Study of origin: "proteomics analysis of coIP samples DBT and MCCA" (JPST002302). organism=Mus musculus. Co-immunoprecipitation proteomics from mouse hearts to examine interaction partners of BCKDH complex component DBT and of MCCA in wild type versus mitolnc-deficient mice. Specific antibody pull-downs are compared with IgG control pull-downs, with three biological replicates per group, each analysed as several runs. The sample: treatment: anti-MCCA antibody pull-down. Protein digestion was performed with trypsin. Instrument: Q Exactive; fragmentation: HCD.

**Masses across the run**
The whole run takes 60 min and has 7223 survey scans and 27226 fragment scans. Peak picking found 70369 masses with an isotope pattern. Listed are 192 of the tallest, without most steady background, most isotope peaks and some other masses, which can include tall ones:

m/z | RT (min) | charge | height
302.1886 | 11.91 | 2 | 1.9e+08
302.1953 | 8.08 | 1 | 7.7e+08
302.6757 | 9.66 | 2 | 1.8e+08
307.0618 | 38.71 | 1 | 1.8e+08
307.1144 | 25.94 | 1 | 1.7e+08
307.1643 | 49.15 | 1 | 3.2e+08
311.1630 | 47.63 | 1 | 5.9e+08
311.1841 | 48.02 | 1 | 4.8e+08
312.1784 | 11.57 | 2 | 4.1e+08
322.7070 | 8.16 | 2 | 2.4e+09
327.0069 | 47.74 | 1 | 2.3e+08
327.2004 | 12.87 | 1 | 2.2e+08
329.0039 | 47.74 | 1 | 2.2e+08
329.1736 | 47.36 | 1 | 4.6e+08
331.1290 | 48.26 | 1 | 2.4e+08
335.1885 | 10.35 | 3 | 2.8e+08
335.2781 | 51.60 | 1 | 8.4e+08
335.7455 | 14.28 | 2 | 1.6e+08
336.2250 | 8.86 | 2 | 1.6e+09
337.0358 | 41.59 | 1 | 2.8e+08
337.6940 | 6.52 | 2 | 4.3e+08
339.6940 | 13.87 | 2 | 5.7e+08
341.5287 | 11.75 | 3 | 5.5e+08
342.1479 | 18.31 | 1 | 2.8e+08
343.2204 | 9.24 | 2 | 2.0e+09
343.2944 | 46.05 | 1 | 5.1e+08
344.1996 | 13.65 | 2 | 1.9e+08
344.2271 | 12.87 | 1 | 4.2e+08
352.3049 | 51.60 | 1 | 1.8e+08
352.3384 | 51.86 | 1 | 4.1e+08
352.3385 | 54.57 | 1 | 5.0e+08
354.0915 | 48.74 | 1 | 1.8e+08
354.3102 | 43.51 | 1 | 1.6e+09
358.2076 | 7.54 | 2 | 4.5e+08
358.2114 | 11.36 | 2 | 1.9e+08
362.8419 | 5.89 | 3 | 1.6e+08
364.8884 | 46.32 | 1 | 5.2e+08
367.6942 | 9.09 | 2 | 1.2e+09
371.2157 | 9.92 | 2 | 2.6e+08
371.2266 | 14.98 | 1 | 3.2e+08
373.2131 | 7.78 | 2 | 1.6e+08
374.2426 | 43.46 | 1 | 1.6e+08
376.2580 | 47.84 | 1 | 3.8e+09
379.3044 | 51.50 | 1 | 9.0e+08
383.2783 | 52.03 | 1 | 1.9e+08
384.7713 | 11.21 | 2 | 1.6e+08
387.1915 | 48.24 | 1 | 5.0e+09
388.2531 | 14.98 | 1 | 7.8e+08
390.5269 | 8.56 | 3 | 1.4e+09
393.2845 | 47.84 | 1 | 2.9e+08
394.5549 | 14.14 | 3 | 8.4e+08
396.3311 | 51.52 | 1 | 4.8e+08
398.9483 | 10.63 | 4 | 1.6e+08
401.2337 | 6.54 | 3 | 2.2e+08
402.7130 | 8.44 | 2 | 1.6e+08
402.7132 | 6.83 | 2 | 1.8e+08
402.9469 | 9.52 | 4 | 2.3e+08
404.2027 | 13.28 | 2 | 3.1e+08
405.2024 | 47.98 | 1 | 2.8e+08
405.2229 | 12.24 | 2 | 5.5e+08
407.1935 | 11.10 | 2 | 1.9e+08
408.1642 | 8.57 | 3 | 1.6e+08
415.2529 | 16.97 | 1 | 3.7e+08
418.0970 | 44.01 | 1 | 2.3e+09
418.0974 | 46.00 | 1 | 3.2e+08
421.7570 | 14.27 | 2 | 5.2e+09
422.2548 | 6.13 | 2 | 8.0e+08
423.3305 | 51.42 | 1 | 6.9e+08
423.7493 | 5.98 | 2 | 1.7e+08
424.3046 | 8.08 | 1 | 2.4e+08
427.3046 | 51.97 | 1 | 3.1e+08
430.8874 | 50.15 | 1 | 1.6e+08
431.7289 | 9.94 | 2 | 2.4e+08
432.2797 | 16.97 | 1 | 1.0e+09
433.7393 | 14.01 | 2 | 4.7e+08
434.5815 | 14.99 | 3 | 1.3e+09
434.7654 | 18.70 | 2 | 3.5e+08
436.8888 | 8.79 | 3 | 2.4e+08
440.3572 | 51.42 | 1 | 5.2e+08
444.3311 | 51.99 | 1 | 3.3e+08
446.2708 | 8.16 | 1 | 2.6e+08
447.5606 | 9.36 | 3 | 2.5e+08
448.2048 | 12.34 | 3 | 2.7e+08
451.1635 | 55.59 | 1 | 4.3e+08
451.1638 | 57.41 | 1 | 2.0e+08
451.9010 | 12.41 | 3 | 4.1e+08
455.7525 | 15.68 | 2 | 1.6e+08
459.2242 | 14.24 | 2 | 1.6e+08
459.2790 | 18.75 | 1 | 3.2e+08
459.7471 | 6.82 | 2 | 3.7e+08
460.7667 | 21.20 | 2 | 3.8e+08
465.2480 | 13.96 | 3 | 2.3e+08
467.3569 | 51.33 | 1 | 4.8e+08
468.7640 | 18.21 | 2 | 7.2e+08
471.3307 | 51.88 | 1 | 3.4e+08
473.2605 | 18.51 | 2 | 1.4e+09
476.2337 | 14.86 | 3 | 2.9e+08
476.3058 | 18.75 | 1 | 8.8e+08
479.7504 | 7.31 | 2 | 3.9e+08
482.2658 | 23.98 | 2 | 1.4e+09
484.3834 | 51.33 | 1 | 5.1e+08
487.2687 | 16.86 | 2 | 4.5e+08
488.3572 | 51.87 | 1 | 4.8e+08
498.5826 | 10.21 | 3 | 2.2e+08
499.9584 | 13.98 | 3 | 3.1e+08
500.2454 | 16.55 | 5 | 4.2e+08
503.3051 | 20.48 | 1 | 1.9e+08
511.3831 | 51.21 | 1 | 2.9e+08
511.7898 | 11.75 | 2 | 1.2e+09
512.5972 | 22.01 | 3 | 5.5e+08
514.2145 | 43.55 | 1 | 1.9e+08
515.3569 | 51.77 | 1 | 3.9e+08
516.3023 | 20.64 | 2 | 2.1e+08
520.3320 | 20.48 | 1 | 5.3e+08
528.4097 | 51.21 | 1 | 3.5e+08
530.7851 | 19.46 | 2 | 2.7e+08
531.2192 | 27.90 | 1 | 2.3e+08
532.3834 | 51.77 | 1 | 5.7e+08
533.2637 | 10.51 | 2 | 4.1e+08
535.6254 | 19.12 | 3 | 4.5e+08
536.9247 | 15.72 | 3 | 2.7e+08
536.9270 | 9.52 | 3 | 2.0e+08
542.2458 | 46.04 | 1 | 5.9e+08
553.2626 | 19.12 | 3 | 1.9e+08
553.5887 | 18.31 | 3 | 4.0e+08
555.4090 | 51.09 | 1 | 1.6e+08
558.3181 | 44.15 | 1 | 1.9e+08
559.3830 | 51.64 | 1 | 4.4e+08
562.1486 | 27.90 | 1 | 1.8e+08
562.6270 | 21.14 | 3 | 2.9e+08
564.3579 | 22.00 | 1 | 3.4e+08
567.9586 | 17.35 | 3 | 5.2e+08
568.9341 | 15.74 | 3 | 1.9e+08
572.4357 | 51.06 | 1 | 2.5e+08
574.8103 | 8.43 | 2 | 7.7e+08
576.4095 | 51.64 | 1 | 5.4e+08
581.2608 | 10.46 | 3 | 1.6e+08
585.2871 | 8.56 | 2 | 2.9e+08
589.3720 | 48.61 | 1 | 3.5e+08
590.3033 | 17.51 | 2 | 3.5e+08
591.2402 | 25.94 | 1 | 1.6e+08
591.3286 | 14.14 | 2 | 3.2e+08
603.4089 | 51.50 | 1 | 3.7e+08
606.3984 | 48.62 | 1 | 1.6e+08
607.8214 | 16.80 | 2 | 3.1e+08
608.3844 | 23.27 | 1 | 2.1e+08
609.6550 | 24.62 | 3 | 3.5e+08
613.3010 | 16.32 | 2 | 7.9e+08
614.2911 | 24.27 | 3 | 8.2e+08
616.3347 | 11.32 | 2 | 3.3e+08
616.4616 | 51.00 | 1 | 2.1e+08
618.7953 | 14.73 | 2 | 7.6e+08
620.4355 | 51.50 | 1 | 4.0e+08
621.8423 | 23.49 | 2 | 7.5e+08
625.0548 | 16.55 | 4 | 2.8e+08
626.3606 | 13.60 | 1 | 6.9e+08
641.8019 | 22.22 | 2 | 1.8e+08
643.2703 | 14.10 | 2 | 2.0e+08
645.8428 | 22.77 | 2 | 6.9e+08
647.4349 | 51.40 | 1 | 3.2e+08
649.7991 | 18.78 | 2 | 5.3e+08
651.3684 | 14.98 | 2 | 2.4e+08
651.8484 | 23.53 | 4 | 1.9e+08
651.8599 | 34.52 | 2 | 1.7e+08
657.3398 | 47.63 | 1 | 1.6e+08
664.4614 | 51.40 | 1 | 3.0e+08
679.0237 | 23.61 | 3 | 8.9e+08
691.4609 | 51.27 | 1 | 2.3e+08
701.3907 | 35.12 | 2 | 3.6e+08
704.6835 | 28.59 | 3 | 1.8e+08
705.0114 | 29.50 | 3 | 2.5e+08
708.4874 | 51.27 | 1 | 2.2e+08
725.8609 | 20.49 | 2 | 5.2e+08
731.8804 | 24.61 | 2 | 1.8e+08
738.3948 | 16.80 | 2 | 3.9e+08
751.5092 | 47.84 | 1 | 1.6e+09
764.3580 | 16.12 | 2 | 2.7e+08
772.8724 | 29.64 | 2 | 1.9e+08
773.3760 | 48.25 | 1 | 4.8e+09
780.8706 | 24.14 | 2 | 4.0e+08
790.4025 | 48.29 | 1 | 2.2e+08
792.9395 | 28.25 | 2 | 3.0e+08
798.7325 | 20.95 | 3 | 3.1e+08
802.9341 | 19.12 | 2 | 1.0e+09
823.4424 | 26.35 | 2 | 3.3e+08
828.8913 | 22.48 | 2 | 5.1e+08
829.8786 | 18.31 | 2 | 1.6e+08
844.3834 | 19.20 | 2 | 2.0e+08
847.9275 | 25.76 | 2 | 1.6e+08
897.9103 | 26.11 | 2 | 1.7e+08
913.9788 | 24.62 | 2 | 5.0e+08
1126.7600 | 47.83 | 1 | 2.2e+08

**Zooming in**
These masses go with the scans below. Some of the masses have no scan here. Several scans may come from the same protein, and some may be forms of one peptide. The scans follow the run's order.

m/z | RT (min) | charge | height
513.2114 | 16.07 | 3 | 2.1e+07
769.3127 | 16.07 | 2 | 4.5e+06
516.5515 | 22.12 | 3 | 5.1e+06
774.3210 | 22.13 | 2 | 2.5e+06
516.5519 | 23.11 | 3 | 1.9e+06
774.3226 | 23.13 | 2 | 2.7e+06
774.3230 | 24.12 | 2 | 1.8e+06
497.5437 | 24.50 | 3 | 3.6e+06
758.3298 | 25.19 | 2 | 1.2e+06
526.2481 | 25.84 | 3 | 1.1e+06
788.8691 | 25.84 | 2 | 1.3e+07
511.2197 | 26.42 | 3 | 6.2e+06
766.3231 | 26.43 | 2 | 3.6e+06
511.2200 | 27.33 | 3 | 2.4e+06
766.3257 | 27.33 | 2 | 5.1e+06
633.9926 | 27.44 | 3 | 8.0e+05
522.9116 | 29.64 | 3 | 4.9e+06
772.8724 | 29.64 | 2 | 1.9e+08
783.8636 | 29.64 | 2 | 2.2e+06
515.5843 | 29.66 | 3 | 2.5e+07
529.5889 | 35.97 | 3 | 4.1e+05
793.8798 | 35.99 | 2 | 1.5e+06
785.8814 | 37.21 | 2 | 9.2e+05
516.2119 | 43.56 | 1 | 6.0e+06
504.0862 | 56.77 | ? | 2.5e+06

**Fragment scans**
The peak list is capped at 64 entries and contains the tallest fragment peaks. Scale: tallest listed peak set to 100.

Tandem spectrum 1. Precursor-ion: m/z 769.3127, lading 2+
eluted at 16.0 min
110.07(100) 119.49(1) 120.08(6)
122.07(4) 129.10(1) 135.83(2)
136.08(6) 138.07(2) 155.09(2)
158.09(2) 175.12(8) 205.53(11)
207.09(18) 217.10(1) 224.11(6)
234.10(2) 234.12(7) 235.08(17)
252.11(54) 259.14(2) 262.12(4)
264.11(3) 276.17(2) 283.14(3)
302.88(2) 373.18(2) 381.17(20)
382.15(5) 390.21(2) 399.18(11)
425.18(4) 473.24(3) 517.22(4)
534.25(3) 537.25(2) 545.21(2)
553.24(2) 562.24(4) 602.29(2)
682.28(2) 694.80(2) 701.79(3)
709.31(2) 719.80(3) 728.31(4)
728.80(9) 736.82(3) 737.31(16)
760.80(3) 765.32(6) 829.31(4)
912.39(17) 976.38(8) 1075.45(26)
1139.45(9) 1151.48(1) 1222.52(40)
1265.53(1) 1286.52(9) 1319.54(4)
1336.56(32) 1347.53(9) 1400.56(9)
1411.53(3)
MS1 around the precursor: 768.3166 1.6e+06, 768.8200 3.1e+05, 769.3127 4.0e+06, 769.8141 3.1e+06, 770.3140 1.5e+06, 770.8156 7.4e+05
Peptide candidates: {"HNFYFM[+31.9898]EM[+15.9949]NTR": "90%"}
From: Methylcrotonoyl-CoA carboxylase subunit alpha, mitochondrial (Mccc1, Q99MR8)
Fragment ions: 175.12 = y1 | 276.17 = y2 | 390.21 = y3 | 537.25 = y4 | 829.31 = y6 | 976.38 = y7 | 1139.45 = y8 | 1286.52 = y9 | 1400.56 = y10 | 252.11 = b2 | 399.18 = b3 | 562.24 = b4 | 709.31 = b5 | 158.09 = y1-NH3 | 259.14 = y2-NH3 | 373.18 = y3-NH3 | 473.24 = y4-CH4SO | 602.29 = y5-CH4SO | 765.32 = y6-CH4SO | 912.39 = y7-CH4SO | 1075.45 = y8-CH4SO | 1222.52 = y9-CH4SO | 1336.56 = y10-CH4SO | 234.10 = b2-H2O | 235.08 = b2-NH3 | 381.17 = b3-H2O | 382.15 = b3-NH3 | 545.21 = b4-NH3 | 224.11 = a2 | 534.25 = a4 | 737.31 = precursor-CH4SO++ | 760.80 = precursor-NH3++ | 234.12 = NF-CO internal | 262.12 = NF internal | 425.18 = NFY internal | 110.07 = H immonium | 120.08 = F immonium | 136.08 = Y immonium

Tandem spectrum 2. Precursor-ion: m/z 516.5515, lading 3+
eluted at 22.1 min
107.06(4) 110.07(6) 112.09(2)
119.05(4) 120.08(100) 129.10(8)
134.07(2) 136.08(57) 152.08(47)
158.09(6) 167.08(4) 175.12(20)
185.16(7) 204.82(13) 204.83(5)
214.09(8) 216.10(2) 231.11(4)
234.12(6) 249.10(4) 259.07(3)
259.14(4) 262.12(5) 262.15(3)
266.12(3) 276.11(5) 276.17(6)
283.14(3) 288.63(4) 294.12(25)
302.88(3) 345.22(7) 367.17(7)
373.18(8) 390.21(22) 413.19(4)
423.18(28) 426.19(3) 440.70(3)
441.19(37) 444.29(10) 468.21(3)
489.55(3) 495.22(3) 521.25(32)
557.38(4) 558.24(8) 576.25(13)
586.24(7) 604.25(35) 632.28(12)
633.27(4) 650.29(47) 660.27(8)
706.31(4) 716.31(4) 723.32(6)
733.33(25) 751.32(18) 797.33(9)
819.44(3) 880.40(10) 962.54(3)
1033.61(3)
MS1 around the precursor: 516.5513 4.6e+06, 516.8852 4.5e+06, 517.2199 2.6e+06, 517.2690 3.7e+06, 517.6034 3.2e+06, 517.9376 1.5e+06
Compared with scan 1, the neutral mass is about 10.02 Da heavier. Shared peaks include that scan's y1, y2 and y3.
Peptide candidates: {"[+42.0106]-HNFYFM[+15.9949]EMNTR": "90%"}
From: Methylcrotonoyl-CoA carboxylase subunit alpha, mitochondrial (Mccc1, Q99MR8)
Fragment ions: 175.12 = y1 | 276.17 = y2 | 390.21 = y3 | 521.25 = y4 | 650.29 = y5 | 797.33 = y6 | 294.12 = b2 | 441.19 = b3 | 604.25 = b4 | 751.32 = b5 | 158.09 = y1-NH3 | 259.14 = y2-NH3 | 373.18 = y3-NH3 | 632.28 = y5-H2O | 733.33 = y6-CH4SO | 880.40 = y7-CH4SO | 276.11 = b2-H2O | 423.18 = b3-H2O | 586.24 = b4-H2O | 152.08 = a1 | 266.12 = a2 | 413.19 = a3 | 576.25 = a4 | 723.32 = a5 | 495.22 = precursor-CH4SO+++ | 216.10 = NT internal | 234.12 = NF-CO internal | 262.12 = NF internal | 110.07 = H immonium | 112.09 = R-NH3 immonium | 120.08 = F immonium | 136.08 = Y immonium

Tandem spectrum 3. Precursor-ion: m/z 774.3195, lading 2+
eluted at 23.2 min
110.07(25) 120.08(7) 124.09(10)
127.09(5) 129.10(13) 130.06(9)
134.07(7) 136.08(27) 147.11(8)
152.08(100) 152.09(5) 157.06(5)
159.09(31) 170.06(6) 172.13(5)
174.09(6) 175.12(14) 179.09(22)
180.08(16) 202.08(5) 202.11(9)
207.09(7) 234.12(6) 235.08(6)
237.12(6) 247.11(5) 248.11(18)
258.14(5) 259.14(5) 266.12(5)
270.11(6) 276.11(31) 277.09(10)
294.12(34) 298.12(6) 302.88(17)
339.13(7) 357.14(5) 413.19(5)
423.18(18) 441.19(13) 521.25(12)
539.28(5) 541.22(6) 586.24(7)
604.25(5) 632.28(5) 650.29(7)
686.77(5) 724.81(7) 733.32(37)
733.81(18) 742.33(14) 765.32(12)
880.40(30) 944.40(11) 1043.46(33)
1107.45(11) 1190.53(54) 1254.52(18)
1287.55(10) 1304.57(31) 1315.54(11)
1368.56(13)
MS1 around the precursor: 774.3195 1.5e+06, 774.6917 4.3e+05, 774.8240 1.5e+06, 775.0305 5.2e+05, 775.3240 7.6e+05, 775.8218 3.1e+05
Same neutral mass as scan 2, in a different charge state. Recurring here: that scan's b2, b3, b4, y1, y4 and y5.
Peptide candidates: {"[+42.0106]-HNFYFM[+15.9949]EMNTR": "90%"}
From: Methylcrotonoyl-CoA carboxylase subunit alpha, mitochondrial (Mccc1, Q99MR8)
Fragment ions: 175.12 = y1 | 521.25 = y4 | 650.29 = y5 | 944.40 = y7 | 1107.45 = y8 | 1254.52 = y9 | 1368.56 = y10 | 180.08 = b1 | 294.12 = b2 | 441.19 = b3 | 604.25 = b4 | 259.14 = y2-NH3 | 632.28 = y5-H2O | 880.40 = y7-CH4SO | 1043.46 = y8-CH4SO | 1190.53 = y9-CH4SO | 1304.57 = y10-CH4SO | 276.11 = b2-H2O | 277.09 = b2-NH3 | 423.18 = b3-H2O | 586.24 = b4-H2O | 152.08 = a1 | 266.12 = a2 | 413.19 = a3 | 742.33 = precursor-CH4SO++ | 765.32 = precursor-H2O++ | 110.07 = H immonium | 120.08 = F immonium | 136.08 = Y immonium

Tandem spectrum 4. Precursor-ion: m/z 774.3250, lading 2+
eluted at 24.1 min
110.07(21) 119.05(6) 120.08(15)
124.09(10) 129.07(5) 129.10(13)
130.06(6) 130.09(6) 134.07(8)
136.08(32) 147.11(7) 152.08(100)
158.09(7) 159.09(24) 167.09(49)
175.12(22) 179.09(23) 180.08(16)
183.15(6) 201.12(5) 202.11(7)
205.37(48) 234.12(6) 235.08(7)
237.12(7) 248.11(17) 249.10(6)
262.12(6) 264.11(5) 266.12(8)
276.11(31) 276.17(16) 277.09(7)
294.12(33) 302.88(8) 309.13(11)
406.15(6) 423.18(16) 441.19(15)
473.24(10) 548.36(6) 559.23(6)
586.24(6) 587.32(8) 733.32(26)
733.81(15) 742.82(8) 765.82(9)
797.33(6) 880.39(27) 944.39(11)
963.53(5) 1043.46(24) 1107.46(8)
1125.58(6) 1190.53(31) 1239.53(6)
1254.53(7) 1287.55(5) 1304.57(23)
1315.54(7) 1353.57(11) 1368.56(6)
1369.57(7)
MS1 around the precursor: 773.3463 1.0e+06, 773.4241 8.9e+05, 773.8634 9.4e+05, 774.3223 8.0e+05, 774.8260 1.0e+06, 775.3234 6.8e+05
Same neutral mass as scan 2, at another charge, but 2 min later. A modification may sit on another residue here, which would move the fragments between the two sites. The peaks in common include that scan's b2, b3, y1, y2 and y6.
Peptide candidates: {"[+42.0106]-HNFYFMEM[+15.9949]NTR": "55%", "[+42.0106]-HNFYFM[+15.9949]EMNTR": "35%"}
From: Methylcrotonoyl-CoA carboxylase subunit alpha, mitochondrial (Mccc1, Q99MR8)
Fragment ions under the best match: 175.12 = y1 | 276.17 = y2 | 797.33 = y6 | 944.39 = y7 | 1107.46 = y8 | 1254.53 = y9 | 1368.56 = y10 | 180.08 = b1 | 294.12 = b2 | 441.19 = b3 | 158.09 = y1-NH3 | 473.24 = y4-CH4SO | 733.32 = y6-CH4SO | 880.39 = y7-CH4SO | 1043.46 = y8-CH4SO | 1190.53 = y9-CH4SO | 1304.57 = y10-CH4SO | 276.11 = b2-H2O | 277.09 = b2-NH3 | 423.18 = b3-H2O | 586.24 = b4-H2O | 152.08 = a1 | 266.12 = a2 | 765.82 = precursor-NH3++ | 234.12 = NF-CO internal | 262.12 = NF internal | 110.07 = H immonium | 120.08 = F immonium | 136.08 = Y immonium | 1369.57 = y10 M+1

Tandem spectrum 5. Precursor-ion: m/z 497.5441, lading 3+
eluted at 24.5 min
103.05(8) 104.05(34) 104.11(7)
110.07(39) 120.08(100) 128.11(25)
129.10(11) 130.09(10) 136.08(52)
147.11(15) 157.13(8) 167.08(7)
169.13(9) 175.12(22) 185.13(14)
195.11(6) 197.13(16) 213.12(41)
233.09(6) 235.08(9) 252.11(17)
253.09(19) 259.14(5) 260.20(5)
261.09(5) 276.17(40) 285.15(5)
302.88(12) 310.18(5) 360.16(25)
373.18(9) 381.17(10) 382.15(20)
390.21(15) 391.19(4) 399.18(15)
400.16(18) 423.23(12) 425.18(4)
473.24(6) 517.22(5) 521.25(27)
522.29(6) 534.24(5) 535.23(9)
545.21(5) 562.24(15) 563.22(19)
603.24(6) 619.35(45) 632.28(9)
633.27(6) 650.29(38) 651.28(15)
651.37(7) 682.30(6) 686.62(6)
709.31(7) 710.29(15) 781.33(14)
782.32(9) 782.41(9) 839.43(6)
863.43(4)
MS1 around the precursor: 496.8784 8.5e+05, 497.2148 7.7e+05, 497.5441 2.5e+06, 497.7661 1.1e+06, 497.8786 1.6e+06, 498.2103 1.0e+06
Against scan 1, the neutral mass is about 47.00 Da lighter. Recurring here: scan 1's y1, y2 and y3.
Peptide candidates: {"HN[+0.9840]FYFMEMNTR": "85%"}
From: Methylcrotonoyl-CoA carboxylase subunit alpha, mitochondrial (Mccc1, Q99MR8)
Fragment ions: 175.12 = y1 | 276.17 = y2 | 390.21 = y3 | 521.25 = y4 | 650.29 = y5 | 781.33 = y6 | 253.09 = b2 | 400.16 = b3 | 563.22 = b4 | 710.29 = b5 | 259.14 = y2-NH3 | 373.18 = y3-NH3 | 632.28 = y5-H2O | 633.27 = y5-NH3 | 235.08 = b2-H2O | 382.15 = b3-H2O | 545.21 = b4-H2O | 535.23 = a4 | 682.30 = a5 | 233.09 = ME-CO internal | 261.09 = ME internal | 104.05 = M immonium | 110.07 = H immonium | 120.08 = F immonium | 136.08 = Y immonium

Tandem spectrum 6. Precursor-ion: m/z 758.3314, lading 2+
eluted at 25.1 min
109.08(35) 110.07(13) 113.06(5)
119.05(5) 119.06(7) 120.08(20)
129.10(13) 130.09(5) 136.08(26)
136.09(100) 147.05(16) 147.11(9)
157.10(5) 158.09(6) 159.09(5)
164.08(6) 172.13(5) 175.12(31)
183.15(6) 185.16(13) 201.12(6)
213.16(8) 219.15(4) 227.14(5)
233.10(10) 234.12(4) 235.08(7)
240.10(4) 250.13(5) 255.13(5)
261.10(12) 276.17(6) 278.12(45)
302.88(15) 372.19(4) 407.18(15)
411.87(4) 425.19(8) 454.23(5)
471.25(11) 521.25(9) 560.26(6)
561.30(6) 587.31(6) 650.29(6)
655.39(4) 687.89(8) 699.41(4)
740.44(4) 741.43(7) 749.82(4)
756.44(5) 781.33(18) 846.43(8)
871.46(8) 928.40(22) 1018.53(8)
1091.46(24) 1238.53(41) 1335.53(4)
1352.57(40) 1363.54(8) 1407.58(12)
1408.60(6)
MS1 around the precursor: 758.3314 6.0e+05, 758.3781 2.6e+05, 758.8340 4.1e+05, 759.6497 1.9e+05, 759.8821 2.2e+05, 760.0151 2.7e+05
Compared with scan 5, this peptide measures about 25.04 Da heavier. The peaks in common include that scan's y1, y2, y4, y5 and y6. Shifted by that mass: that scan's b2 to 278.12, b3 to 425.19.
Peptide candidates: {"[+26.0157]-HNFYFMEMNTR": "80%"}
From: Methylcrotonoyl-CoA carboxylase subunit alpha, mitochondrial (Mccc1, Q99MR8), if the peptide is right
Fragment ions: 175.12 = y1 | 276.17 = y2 | 521.25 = y4 | 650.29 = y5 | 781.33 = y6 | 928.40 = y7 | 1091.46 = y8 | 1238.53 = y9 | 1352.57 = y10 | 164.08 = b1 | 278.12 = b2 | 425.19 = b3 | 158.09 = y1-NH3 | 1335.53 = y10-NH3 | 261.10 = b2-NH3 | 407.18 = b3-H2O | 136.09 = a1 | 250.13 = a2 | 749.82 = precursor-NH3++ | 110.07 = H immonium | 120.08 = F immonium | 136.08 = Y immonium

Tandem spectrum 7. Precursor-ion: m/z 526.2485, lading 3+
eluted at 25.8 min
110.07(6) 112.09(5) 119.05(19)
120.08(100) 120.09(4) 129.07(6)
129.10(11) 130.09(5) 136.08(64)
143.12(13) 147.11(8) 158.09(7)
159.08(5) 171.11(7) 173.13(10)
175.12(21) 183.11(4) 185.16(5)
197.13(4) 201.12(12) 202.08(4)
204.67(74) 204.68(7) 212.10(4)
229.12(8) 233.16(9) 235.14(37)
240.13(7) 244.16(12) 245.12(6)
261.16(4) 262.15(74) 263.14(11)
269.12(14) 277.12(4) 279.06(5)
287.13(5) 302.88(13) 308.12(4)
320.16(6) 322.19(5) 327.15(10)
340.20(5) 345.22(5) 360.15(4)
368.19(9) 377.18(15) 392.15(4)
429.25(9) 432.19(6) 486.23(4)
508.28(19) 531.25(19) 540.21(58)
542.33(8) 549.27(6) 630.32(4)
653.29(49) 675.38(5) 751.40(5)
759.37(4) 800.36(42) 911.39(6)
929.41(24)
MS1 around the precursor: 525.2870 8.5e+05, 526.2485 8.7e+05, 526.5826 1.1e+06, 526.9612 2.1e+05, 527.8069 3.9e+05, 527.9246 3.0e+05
Peptide candidates: {"YVGAGTVEFIM[+31.9898]DSR": "90%"}
From: Methylcrotonoyl-CoA carboxylase subunit alpha, mitochondrial (Mccc1, Q99MR8)
Fragment ions: 175.12 = y1 | 262.15 = y2 | 377.18 = y3 | 540.21 = y4 | 653.29 = y5 | 327.15 = y5++ | 800.36 = y6 | 929.41 = y7 | 263.14 = b2 | 320.16 = b3 | 549.27 = b6 | 158.09 = y1-NH3 | 360.15 = y3-NH3 | 911.39 = y7-H2O | 531.25 = b6-H2O | 630.32 = b7-H2O | 759.37 = b8-H2O | 235.14 = a2 | 129.07 = GA internal | 159.08 = GT internal | 173.13 = TV-CO internal | 183.11 = TV-H2O internal | 201.12 = TV internal | 229.12 = VE internal | 233.16 = FI-CO internal | 261.16 = FI internal | 277.12 = EF internal | 279.06 = M[+31.9898]D internal | 287.13 = GAGT internal | 392.15 = IM[+31.9898]D internal | 112.09 = R-NH3 immonium | 120.08 = F immonium | 136.08 = Y immonium

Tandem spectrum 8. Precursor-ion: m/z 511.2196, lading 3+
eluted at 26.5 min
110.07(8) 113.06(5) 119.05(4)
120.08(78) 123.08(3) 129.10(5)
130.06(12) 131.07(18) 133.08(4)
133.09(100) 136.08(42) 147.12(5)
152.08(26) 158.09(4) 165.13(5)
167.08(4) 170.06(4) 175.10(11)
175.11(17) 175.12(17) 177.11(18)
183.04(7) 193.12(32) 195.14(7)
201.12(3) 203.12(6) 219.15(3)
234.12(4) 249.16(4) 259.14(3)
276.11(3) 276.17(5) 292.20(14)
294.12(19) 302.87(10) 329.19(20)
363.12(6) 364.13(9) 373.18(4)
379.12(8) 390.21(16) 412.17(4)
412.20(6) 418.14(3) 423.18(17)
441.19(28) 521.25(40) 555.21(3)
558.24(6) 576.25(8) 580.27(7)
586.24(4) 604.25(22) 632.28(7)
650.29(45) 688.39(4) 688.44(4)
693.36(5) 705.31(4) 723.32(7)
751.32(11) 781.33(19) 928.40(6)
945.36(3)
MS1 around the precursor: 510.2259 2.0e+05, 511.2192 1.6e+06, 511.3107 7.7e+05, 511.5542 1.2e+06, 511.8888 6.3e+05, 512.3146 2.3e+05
Against scan 3, this peptide measures about 15.99 Da lighter. Recurring here: that scan's b2, b3, b4, y1, y4 and y5. Shifted by that mass: that scan's y7 to 928.40.
Peptide candidates: {"[+42.0106]-HNFYFMEMNTR": "85%"}
From: Methylcrotonoyl-CoA carboxylase subunit alpha, mitochondrial (Mccc1, Q99MR8)
Fragment ions: 175.12 = y1 | 276.17 = y2 | 390.21 = y3 | 521.25 = y4 | 650.29 = y5 | 781.33 = y6 | 928.40 = y7 | 294.12 = b2 | 441.19 = b3 | 604.25 = b4 | 751.32 = b5 | 158.09 = y1-NH3 | 259.14 = y2-NH3 | 373.18 = y3-NH3 | 632.28 = y5-H2O | 276.11 = b2-H2O | 423.18 = b3-H2O | 586.24 = b4-H2O | 152.08 = a1 | 576.25 = a4 | 723.32 = a5 | 110.07 = H immonium | 120.08 = F immonium | 136.08 = Y immonium

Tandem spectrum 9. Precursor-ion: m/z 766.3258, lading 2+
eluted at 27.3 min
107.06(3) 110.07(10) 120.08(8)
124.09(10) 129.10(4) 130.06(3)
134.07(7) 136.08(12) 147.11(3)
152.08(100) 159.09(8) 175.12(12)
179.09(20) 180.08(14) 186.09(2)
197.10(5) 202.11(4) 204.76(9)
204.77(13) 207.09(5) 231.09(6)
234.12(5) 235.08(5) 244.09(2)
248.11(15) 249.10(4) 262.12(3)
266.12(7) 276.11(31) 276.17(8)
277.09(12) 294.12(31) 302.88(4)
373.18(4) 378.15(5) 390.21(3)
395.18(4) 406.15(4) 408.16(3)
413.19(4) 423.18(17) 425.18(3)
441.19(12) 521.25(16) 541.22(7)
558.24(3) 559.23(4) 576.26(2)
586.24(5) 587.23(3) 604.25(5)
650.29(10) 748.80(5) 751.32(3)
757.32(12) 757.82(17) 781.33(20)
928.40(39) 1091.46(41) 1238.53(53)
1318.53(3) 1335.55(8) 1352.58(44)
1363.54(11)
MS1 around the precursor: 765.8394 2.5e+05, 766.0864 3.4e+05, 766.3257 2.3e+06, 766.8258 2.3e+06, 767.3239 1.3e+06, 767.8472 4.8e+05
Same neutral mass as scan 8, in a different charge state. The peaks in common include scan 8's b5, y1, y2, y3, y4, y5, y6 and y7.
Peptide candidates: {"[+42.0106]-HNFYFMEMNTR": "90%"}
From: Methylcrotonoyl-CoA carboxylase subunit alpha, mitochondrial (Mccc1, Q99MR8)
Fragment ions: 175.12 = y1 | 276.17 = y2 | 390.21 = y3 | 521.25 = y4 | 650.29 = y5 | 781.33 = y6 | 928.40 = y7 | 1091.46 = y8 | 1238.53 = y9 | 1352.58 = y10 | 180.08 = b1 | 294.12 = b2 | 441.19 = b3 | 604.25 = b4 | 751.32 = b5 | 373.18 = y3-NH3 | 1335.55 = y10-NH3 | 276.11 = b2-H2O | 277.09 = b2-NH3 | 423.18 = b3-H2O | 586.24 = b4-H2O | 587.23 = b4-NH3 | 152.08 = a1 | 266.12 = a2 | 413.19 = a3 | 576.26 = a4 | 757.32 = precursor-H2O++ | 757.82 = precursor-NH3++ | 234.12 = NF-CO internal | 262.12 = NF internal | 408.16 = FME internal | 425.18 = NFY internal | 110.07 = H immonium | 120.08 = F immonium | 136.08 = Y immonium

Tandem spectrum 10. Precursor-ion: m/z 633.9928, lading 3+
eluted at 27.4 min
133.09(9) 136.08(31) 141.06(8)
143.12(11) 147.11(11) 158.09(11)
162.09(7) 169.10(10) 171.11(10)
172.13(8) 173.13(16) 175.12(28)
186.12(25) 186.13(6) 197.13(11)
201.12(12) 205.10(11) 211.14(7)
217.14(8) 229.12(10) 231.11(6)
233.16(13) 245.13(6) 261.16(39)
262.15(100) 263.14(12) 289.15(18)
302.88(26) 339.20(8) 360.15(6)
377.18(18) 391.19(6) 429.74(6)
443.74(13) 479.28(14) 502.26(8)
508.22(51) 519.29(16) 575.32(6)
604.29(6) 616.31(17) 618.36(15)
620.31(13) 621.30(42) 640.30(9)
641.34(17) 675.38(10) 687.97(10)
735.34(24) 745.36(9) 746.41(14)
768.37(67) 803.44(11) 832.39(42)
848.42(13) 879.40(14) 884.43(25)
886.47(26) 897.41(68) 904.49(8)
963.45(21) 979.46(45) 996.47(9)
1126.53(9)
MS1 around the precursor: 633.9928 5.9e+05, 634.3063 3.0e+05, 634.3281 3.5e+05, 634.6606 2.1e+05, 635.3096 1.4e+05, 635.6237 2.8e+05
Against scan 7, this peptide measures about 323.23 Da heavier. Recurring here: that scan's y1, y2 and y3.
Peptide candidates: {"AVK[+57.0215]YVGAGTVEFIMDSR": "75%"}
From: Methylcrotonoyl-CoA carboxylase subunit alpha, mitochondrial (Mccc1, Q99MR8), if the peptide is right
Fragment ions: 175.12 = y1 | 262.15 = y2 | 377.18 = y3 | 508.22 = y4 | 621.30 = y5 | 768.37 = y6 | 897.41 = y7 | 996.47 = y8 | 171.11 = b2 | 519.29 = b4 | 618.36 = b5 | 675.38 = b6 | 746.41 = b7 | 803.44 = b8 | 904.49 = b9 | 158.09 = y1-NH3 | 245.13 = y2-NH3 | 360.15 = y3-NH3 | 879.40 = y7-H2O | 979.46 = y8-NH3 | 339.20 = b3-NH3 | 502.26 = b4-NH3 | 886.47 = b9-H2O | 443.74 = b9-H2O++ | 143.12 = a2 | 173.13 = TV-CO internal | 201.12 = TV internal | 229.12 = VE internal | 233.16 = FI-CO internal | 261.16 = FI internal | 263.14 = YV internal | 391.19 = YVGA internal | 136.08 = Y immonium

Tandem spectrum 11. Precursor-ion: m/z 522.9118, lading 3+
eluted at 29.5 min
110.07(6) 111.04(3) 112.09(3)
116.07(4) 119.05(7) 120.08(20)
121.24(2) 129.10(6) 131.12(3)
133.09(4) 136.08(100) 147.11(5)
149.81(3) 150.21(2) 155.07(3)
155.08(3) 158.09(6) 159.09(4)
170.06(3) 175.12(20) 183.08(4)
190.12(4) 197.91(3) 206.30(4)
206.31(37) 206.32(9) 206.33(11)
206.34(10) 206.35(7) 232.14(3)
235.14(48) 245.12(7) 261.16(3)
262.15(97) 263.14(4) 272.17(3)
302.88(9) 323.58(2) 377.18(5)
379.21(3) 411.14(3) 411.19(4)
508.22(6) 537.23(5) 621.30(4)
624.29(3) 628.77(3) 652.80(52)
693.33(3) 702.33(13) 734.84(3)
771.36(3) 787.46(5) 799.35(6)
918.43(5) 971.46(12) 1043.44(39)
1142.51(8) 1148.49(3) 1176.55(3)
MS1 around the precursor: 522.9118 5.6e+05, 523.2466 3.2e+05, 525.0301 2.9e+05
Relative to scan 7, the neutral mass is about 10.01 Da lighter. Shared peaks include scan 7's b2, y1, y2 and y3.
Peptide candidates: {"YVGAGTVEFIMDSR, carrying a sodium ion in place of a proton (+21.982 Da) at an undetermined site": "90%"}
From: Methylcrotonoyl-CoA carboxylase subunit alpha, mitochondrial (Mccc1, Q99MR8)
Fragment ions: 175.12 = y1 | 262.15 = y2 | 377.18 = y3 | 508.22 = y4 | 621.30 = y5 | 624.29 = y11++ | 652.80 = y12++ | 702.33 = y13++ | 263.14 = b2 | 799.35 = b8 | 158.09 = y1-NH3 | 245.12 = y2-NH3 | 693.33 = y13-H2O++ | 235.14 = a2 | 112.09 = R-NH3 immonium | 120.08 = F immonium | 136.08 = Y immonium

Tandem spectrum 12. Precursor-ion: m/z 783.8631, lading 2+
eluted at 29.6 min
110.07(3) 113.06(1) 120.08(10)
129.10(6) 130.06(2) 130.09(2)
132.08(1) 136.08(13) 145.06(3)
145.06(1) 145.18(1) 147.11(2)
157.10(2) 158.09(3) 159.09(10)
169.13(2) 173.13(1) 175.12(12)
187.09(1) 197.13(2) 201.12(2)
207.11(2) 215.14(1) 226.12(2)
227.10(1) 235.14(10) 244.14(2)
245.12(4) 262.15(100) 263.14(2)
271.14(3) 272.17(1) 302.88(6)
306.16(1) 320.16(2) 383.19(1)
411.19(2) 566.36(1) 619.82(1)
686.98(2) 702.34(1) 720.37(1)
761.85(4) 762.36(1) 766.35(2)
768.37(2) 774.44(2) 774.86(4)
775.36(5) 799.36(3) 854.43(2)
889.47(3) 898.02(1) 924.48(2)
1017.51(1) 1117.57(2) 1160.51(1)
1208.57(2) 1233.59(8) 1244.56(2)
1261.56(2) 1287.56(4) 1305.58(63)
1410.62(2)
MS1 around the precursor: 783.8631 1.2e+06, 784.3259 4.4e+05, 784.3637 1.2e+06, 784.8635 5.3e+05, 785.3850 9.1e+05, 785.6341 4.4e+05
The same neutral mass and time as scan 11, whose b2, b8, y2 and y13++ are here too. So this is probably the same peptide, although on its own this scan gives no match.
Peptide candidates: no confident match

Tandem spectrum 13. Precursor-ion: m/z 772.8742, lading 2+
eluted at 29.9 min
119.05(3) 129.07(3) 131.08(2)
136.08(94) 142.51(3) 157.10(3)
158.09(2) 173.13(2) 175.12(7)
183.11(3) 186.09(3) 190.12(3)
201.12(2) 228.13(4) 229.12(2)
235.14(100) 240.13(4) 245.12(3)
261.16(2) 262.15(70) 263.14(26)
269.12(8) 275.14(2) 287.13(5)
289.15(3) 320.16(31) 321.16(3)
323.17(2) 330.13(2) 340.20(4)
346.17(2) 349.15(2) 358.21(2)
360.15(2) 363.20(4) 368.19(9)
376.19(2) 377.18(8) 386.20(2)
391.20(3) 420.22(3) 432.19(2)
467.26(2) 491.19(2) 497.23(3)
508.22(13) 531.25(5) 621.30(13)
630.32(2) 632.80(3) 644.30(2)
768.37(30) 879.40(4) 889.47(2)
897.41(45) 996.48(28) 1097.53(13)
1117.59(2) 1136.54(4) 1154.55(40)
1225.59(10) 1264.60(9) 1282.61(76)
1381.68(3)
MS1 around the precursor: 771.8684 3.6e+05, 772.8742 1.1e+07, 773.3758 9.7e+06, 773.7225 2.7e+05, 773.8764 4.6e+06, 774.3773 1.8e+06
Against scan 11, the neutral mass is about 21.98 Da lighter. Shared peaks include that scan's b2, y1, y2, y3, y4 and y5.
Peptide candidates: {"YVGAGTVEFIMDSR": "99%"}
From: Methylcrotonoyl-CoA carboxylase subunit alpha, mitochondrial (Mccc1, Q99MR8)
Fragment ions: 175.12 = y1 | 262.15 = y2 | 377.18 = y3 | 508.22 = y4 | 621.30 = y5 | 768.37 = y6 | 897.41 = y7 | 996.48 = y8 | 1097.53 = y9 | 1154.55 = y10 | 1225.59 = y11 | 1282.61 = y12 | 1381.68 = y13 | 263.14 = b2 | 320.16 = b3 | 391.20 = b4 | 158.09 = y1-NH3 | 245.12 = y2-NH3 | 360.15 = y3-NH3 | 491.19 = y4-NH3 | 879.40 = y7-H2O | 1136.54 = y10-H2O | 1264.60 = y12-H2O | 632.80 = y12-H2O++ | 531.25 = b6-H2O | 630.32 = b7-H2O | 235.14 = a2 | 363.20 = a4 | 129.07 = GA internal | 157.10 = VG internal | 173.13 = TV-CO internal | 183.11 = TV-H2O internal | 186.09 = GAG internal | 201.12 = TV internal | 228.13 = VGA internal | 229.12 = VE internal | 261.16 = FI internal | 287.13 = GAGT internal | 376.19 = VEF internal | 136.08 = Y immonium

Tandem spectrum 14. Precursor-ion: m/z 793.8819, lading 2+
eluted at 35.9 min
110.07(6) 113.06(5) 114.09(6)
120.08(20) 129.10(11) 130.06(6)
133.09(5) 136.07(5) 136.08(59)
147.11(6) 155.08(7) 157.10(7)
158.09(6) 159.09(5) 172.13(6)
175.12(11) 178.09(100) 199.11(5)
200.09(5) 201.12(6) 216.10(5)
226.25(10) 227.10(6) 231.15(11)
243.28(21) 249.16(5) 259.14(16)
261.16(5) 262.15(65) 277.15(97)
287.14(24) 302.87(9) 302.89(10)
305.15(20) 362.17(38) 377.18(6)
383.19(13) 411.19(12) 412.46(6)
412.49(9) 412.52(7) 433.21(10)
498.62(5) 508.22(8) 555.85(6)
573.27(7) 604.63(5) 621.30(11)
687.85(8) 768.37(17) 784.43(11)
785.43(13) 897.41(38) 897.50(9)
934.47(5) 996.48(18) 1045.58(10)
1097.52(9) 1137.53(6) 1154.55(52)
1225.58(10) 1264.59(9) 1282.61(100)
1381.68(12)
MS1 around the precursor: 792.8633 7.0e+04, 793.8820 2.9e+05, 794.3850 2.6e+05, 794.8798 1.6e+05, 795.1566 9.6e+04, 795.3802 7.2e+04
Relative to scan 13, the neutral mass is about 42.02 Da heavier. Recurring here: that scan's y6, y7, y8, y9, y10, y11, y12 and y13. Shifted by that mass: that scan's b2 to 305.15, b3 to 362.17, b4 to 433.21.
Peptide candidates: {"[+42.0106]-YVGAGTVEFIMDSR": "85%"}
From: Methylcrotonoyl-CoA carboxylase subunit alpha, mitochondrial (Mccc1, Q99MR8)
Fragment ions: 175.12 = y1 | 262.15 = y2 | 377.18 = y3 | 508.22 = y4 | 621.30 = y5 | 768.37 = y6 | 897.41 = y7 | 996.48 = y8 | 1097.52 = y9 | 1154.55 = y10 | 1225.58 = y11 | 1282.61 = y12 | 1381.68 = y13 | 305.15 = b2 | 362.17 = b3 | 433.21 = b4 | 158.09 = y1-NH3 | 1137.53 = y10-NH3 | 1264.59 = y12-H2O | 287.14 = b2-H2O | 573.27 = b6-H2O | 178.09 = a1 | 277.15 = a2 | 129.10 = VG-CO internal | 157.10 = VG internal | 201.12 = TV internal | 261.16 = FI internal | 120.08 = F immonium | 136.08 = Y immonium

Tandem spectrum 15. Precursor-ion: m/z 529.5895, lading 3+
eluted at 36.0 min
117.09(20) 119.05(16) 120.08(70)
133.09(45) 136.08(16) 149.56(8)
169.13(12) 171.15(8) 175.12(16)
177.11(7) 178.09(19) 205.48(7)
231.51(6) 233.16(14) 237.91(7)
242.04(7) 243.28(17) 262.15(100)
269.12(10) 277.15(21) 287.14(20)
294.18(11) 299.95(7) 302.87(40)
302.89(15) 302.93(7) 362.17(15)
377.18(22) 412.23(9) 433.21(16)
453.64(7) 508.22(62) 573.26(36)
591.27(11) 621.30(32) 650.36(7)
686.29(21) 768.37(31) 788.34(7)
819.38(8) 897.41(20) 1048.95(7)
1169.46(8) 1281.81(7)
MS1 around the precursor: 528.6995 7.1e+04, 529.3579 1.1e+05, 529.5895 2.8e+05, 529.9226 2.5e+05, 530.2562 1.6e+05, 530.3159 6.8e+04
The same neutral mass as scan 14, at another charge and at about the same time. The peaks in common include that scan's b4, y1, y2, y3, y4, y5, y6 and y7.
Peptide candidates: {"[+42.0106]-YVGAGTVEFIMDSR": "90%"}
From: Methylcrotonoyl-CoA carboxylase subunit alpha, mitochondrial (Mccc1, Q99MR8)
Fragment ions: 175.12 = y1 | 262.15 = y2 | 377.18 = y3 | 508.22 = y4 | 621.30 = y5 | 768.37 = y6 | 897.41 = y7 | 362.17 = b3 | 433.21 = b4 | 591.27 = b6 | 819.38 = b8 | 287.14 = b2-H2O | 573.26 = b6-H2O | 178.09 = a1 | 277.15 = a2 | 120.08 = F immonium | 136.08 = Y immonium

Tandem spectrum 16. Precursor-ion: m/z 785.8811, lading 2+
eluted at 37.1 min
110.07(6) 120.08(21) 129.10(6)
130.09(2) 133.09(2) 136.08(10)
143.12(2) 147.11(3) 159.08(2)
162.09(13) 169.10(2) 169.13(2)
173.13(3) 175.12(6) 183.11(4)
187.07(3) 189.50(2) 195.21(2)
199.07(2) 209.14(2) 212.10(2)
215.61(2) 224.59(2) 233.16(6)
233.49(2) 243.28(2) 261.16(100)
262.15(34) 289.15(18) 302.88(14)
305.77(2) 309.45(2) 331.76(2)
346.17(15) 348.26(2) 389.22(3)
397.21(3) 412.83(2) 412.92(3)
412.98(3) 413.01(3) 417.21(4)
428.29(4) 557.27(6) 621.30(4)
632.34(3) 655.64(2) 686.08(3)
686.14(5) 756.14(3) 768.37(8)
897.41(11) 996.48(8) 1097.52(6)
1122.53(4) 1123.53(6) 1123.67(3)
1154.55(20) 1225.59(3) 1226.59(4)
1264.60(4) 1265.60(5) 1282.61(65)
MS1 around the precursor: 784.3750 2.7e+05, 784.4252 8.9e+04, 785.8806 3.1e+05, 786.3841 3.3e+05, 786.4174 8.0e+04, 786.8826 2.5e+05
Compared with scan 13, this peptide measures about 26.01 Da heavier. Shared peaks include that scan's y5, y6, y7, y8, y9, y10, y11 and y12. Shifted by that mass: that scan's b2 to 289.15, b3 to 346.17, b4 to 417.21.
Peptide candidates: {"[+26.0157]-YVGAGTVEFIMDSR": "70%"}
From: Methylcrotonoyl-CoA carboxylase subunit alpha, mitochondrial (Mccc1, Q99MR8), if the peptide is right
Fragment ions: 175.12 = y1 | 262.15 = y2 | 621.30 = y5 | 768.37 = y6 | 897.41 = y7 | 996.48 = y8 | 1097.52 = y9 | 1154.55 = y10 | 1225.59 = y11 | 1282.61 = y12 | 289.15 = b2 | 346.17 = b3 | 417.21 = b4 | 1264.60 = y12-H2O | 557.27 = b6-H2O | 162.09 = a1 | 261.16 = a2 | 389.22 = a4 | 159.08 = GT internal | 120.08 = F immonium | 136.08 = Y immonium | 1226.59 = y11 M+1 | 1265.60 = y12-H2O M+1

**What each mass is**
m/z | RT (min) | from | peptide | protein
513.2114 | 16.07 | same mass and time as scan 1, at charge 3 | HNFYFM[+31.9898]EM[+15.9949]NTR | Mccc1
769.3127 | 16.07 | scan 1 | HNFYFM[+31.9898]EM[+15.9949]NTR | Mccc1
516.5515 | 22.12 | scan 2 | [+42.0106]-HNFYFM[+15.9949]EMNTR | Mccc1
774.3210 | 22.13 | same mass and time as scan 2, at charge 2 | [+42.0106]-HNFYFM[+15.9949]EMNTR | Mccc1
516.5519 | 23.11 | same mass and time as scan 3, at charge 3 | [+42.0106]-HNFYFM[+15.9949]EMNTR | Mccc1
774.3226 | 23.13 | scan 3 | [+42.0106]-HNFYFM[+15.9949]EMNTR | Mccc1
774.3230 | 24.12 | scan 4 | [+42.0106]-HNFYFMEM[+15.9949]NTR (site uncertain) | Mccc1
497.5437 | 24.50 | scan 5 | HN[+0.9840]FYFMEMNTR | Mccc1
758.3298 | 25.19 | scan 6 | [+26.0157]-HNFYFMEMNTR (uncertain) | Mccc1, if the peptide is right
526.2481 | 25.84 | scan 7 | YVGAGTVEFIM[+31.9898]DSR | Mccc1
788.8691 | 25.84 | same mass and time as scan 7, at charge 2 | YVGAGTVEFIM[+31.9898]DSR | Mccc1
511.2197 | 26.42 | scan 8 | [+42.0106]-HNFYFMEMNTR | Mccc1
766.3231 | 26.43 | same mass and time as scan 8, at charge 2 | [+42.0106]-HNFYFMEMNTR | Mccc1
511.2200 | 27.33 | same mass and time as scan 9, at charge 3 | [+42.0106]-HNFYFMEMNTR | Mccc1
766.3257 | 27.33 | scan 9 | [+42.0106]-HNFYFMEMNTR | Mccc1
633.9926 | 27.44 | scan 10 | AVK[+57.0215]YVGAGTVEFIMDSR (uncertain) | Mccc1, if the peptide is right
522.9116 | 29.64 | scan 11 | YVGAGTVEFIMDSR plus a sodium ion in place of a proton (+21.982 Da), site not determined | Mccc1
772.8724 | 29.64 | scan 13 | YVGAGTVEFIMDSR | Mccc1
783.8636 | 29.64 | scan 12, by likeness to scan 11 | YVGAGTVEFIMDSR with a sodium ion in place of a proton (+21.982 Da); the site is not settled | Mccc1
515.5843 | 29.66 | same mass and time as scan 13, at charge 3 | YVGAGTVEFIMDSR | Mccc1
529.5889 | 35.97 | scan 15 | [+42.0106]-YVGAGTVEFIMDSR | Mccc1
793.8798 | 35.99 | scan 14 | [+42.0106]-YVGAGTVEFIMDSR | Mccc1
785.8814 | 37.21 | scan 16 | [+26.0157]-YVGAGTVEFIMDSR (uncertain) | Mccc1, if the peptide is right
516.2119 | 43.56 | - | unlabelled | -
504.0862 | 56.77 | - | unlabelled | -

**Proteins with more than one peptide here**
- Scans 1, 2, 3, 4, 5, 7, 8, 9, 11, 13, 14 and 15: 2 peptides of Methylcrotonoyl-CoA carboxylase subunit alpha, mitochondrial (Mccc1, Q99MR8). These scans cover residues 311-335 of its 717 residues. Scans 6, 10 and 16 may belong here too.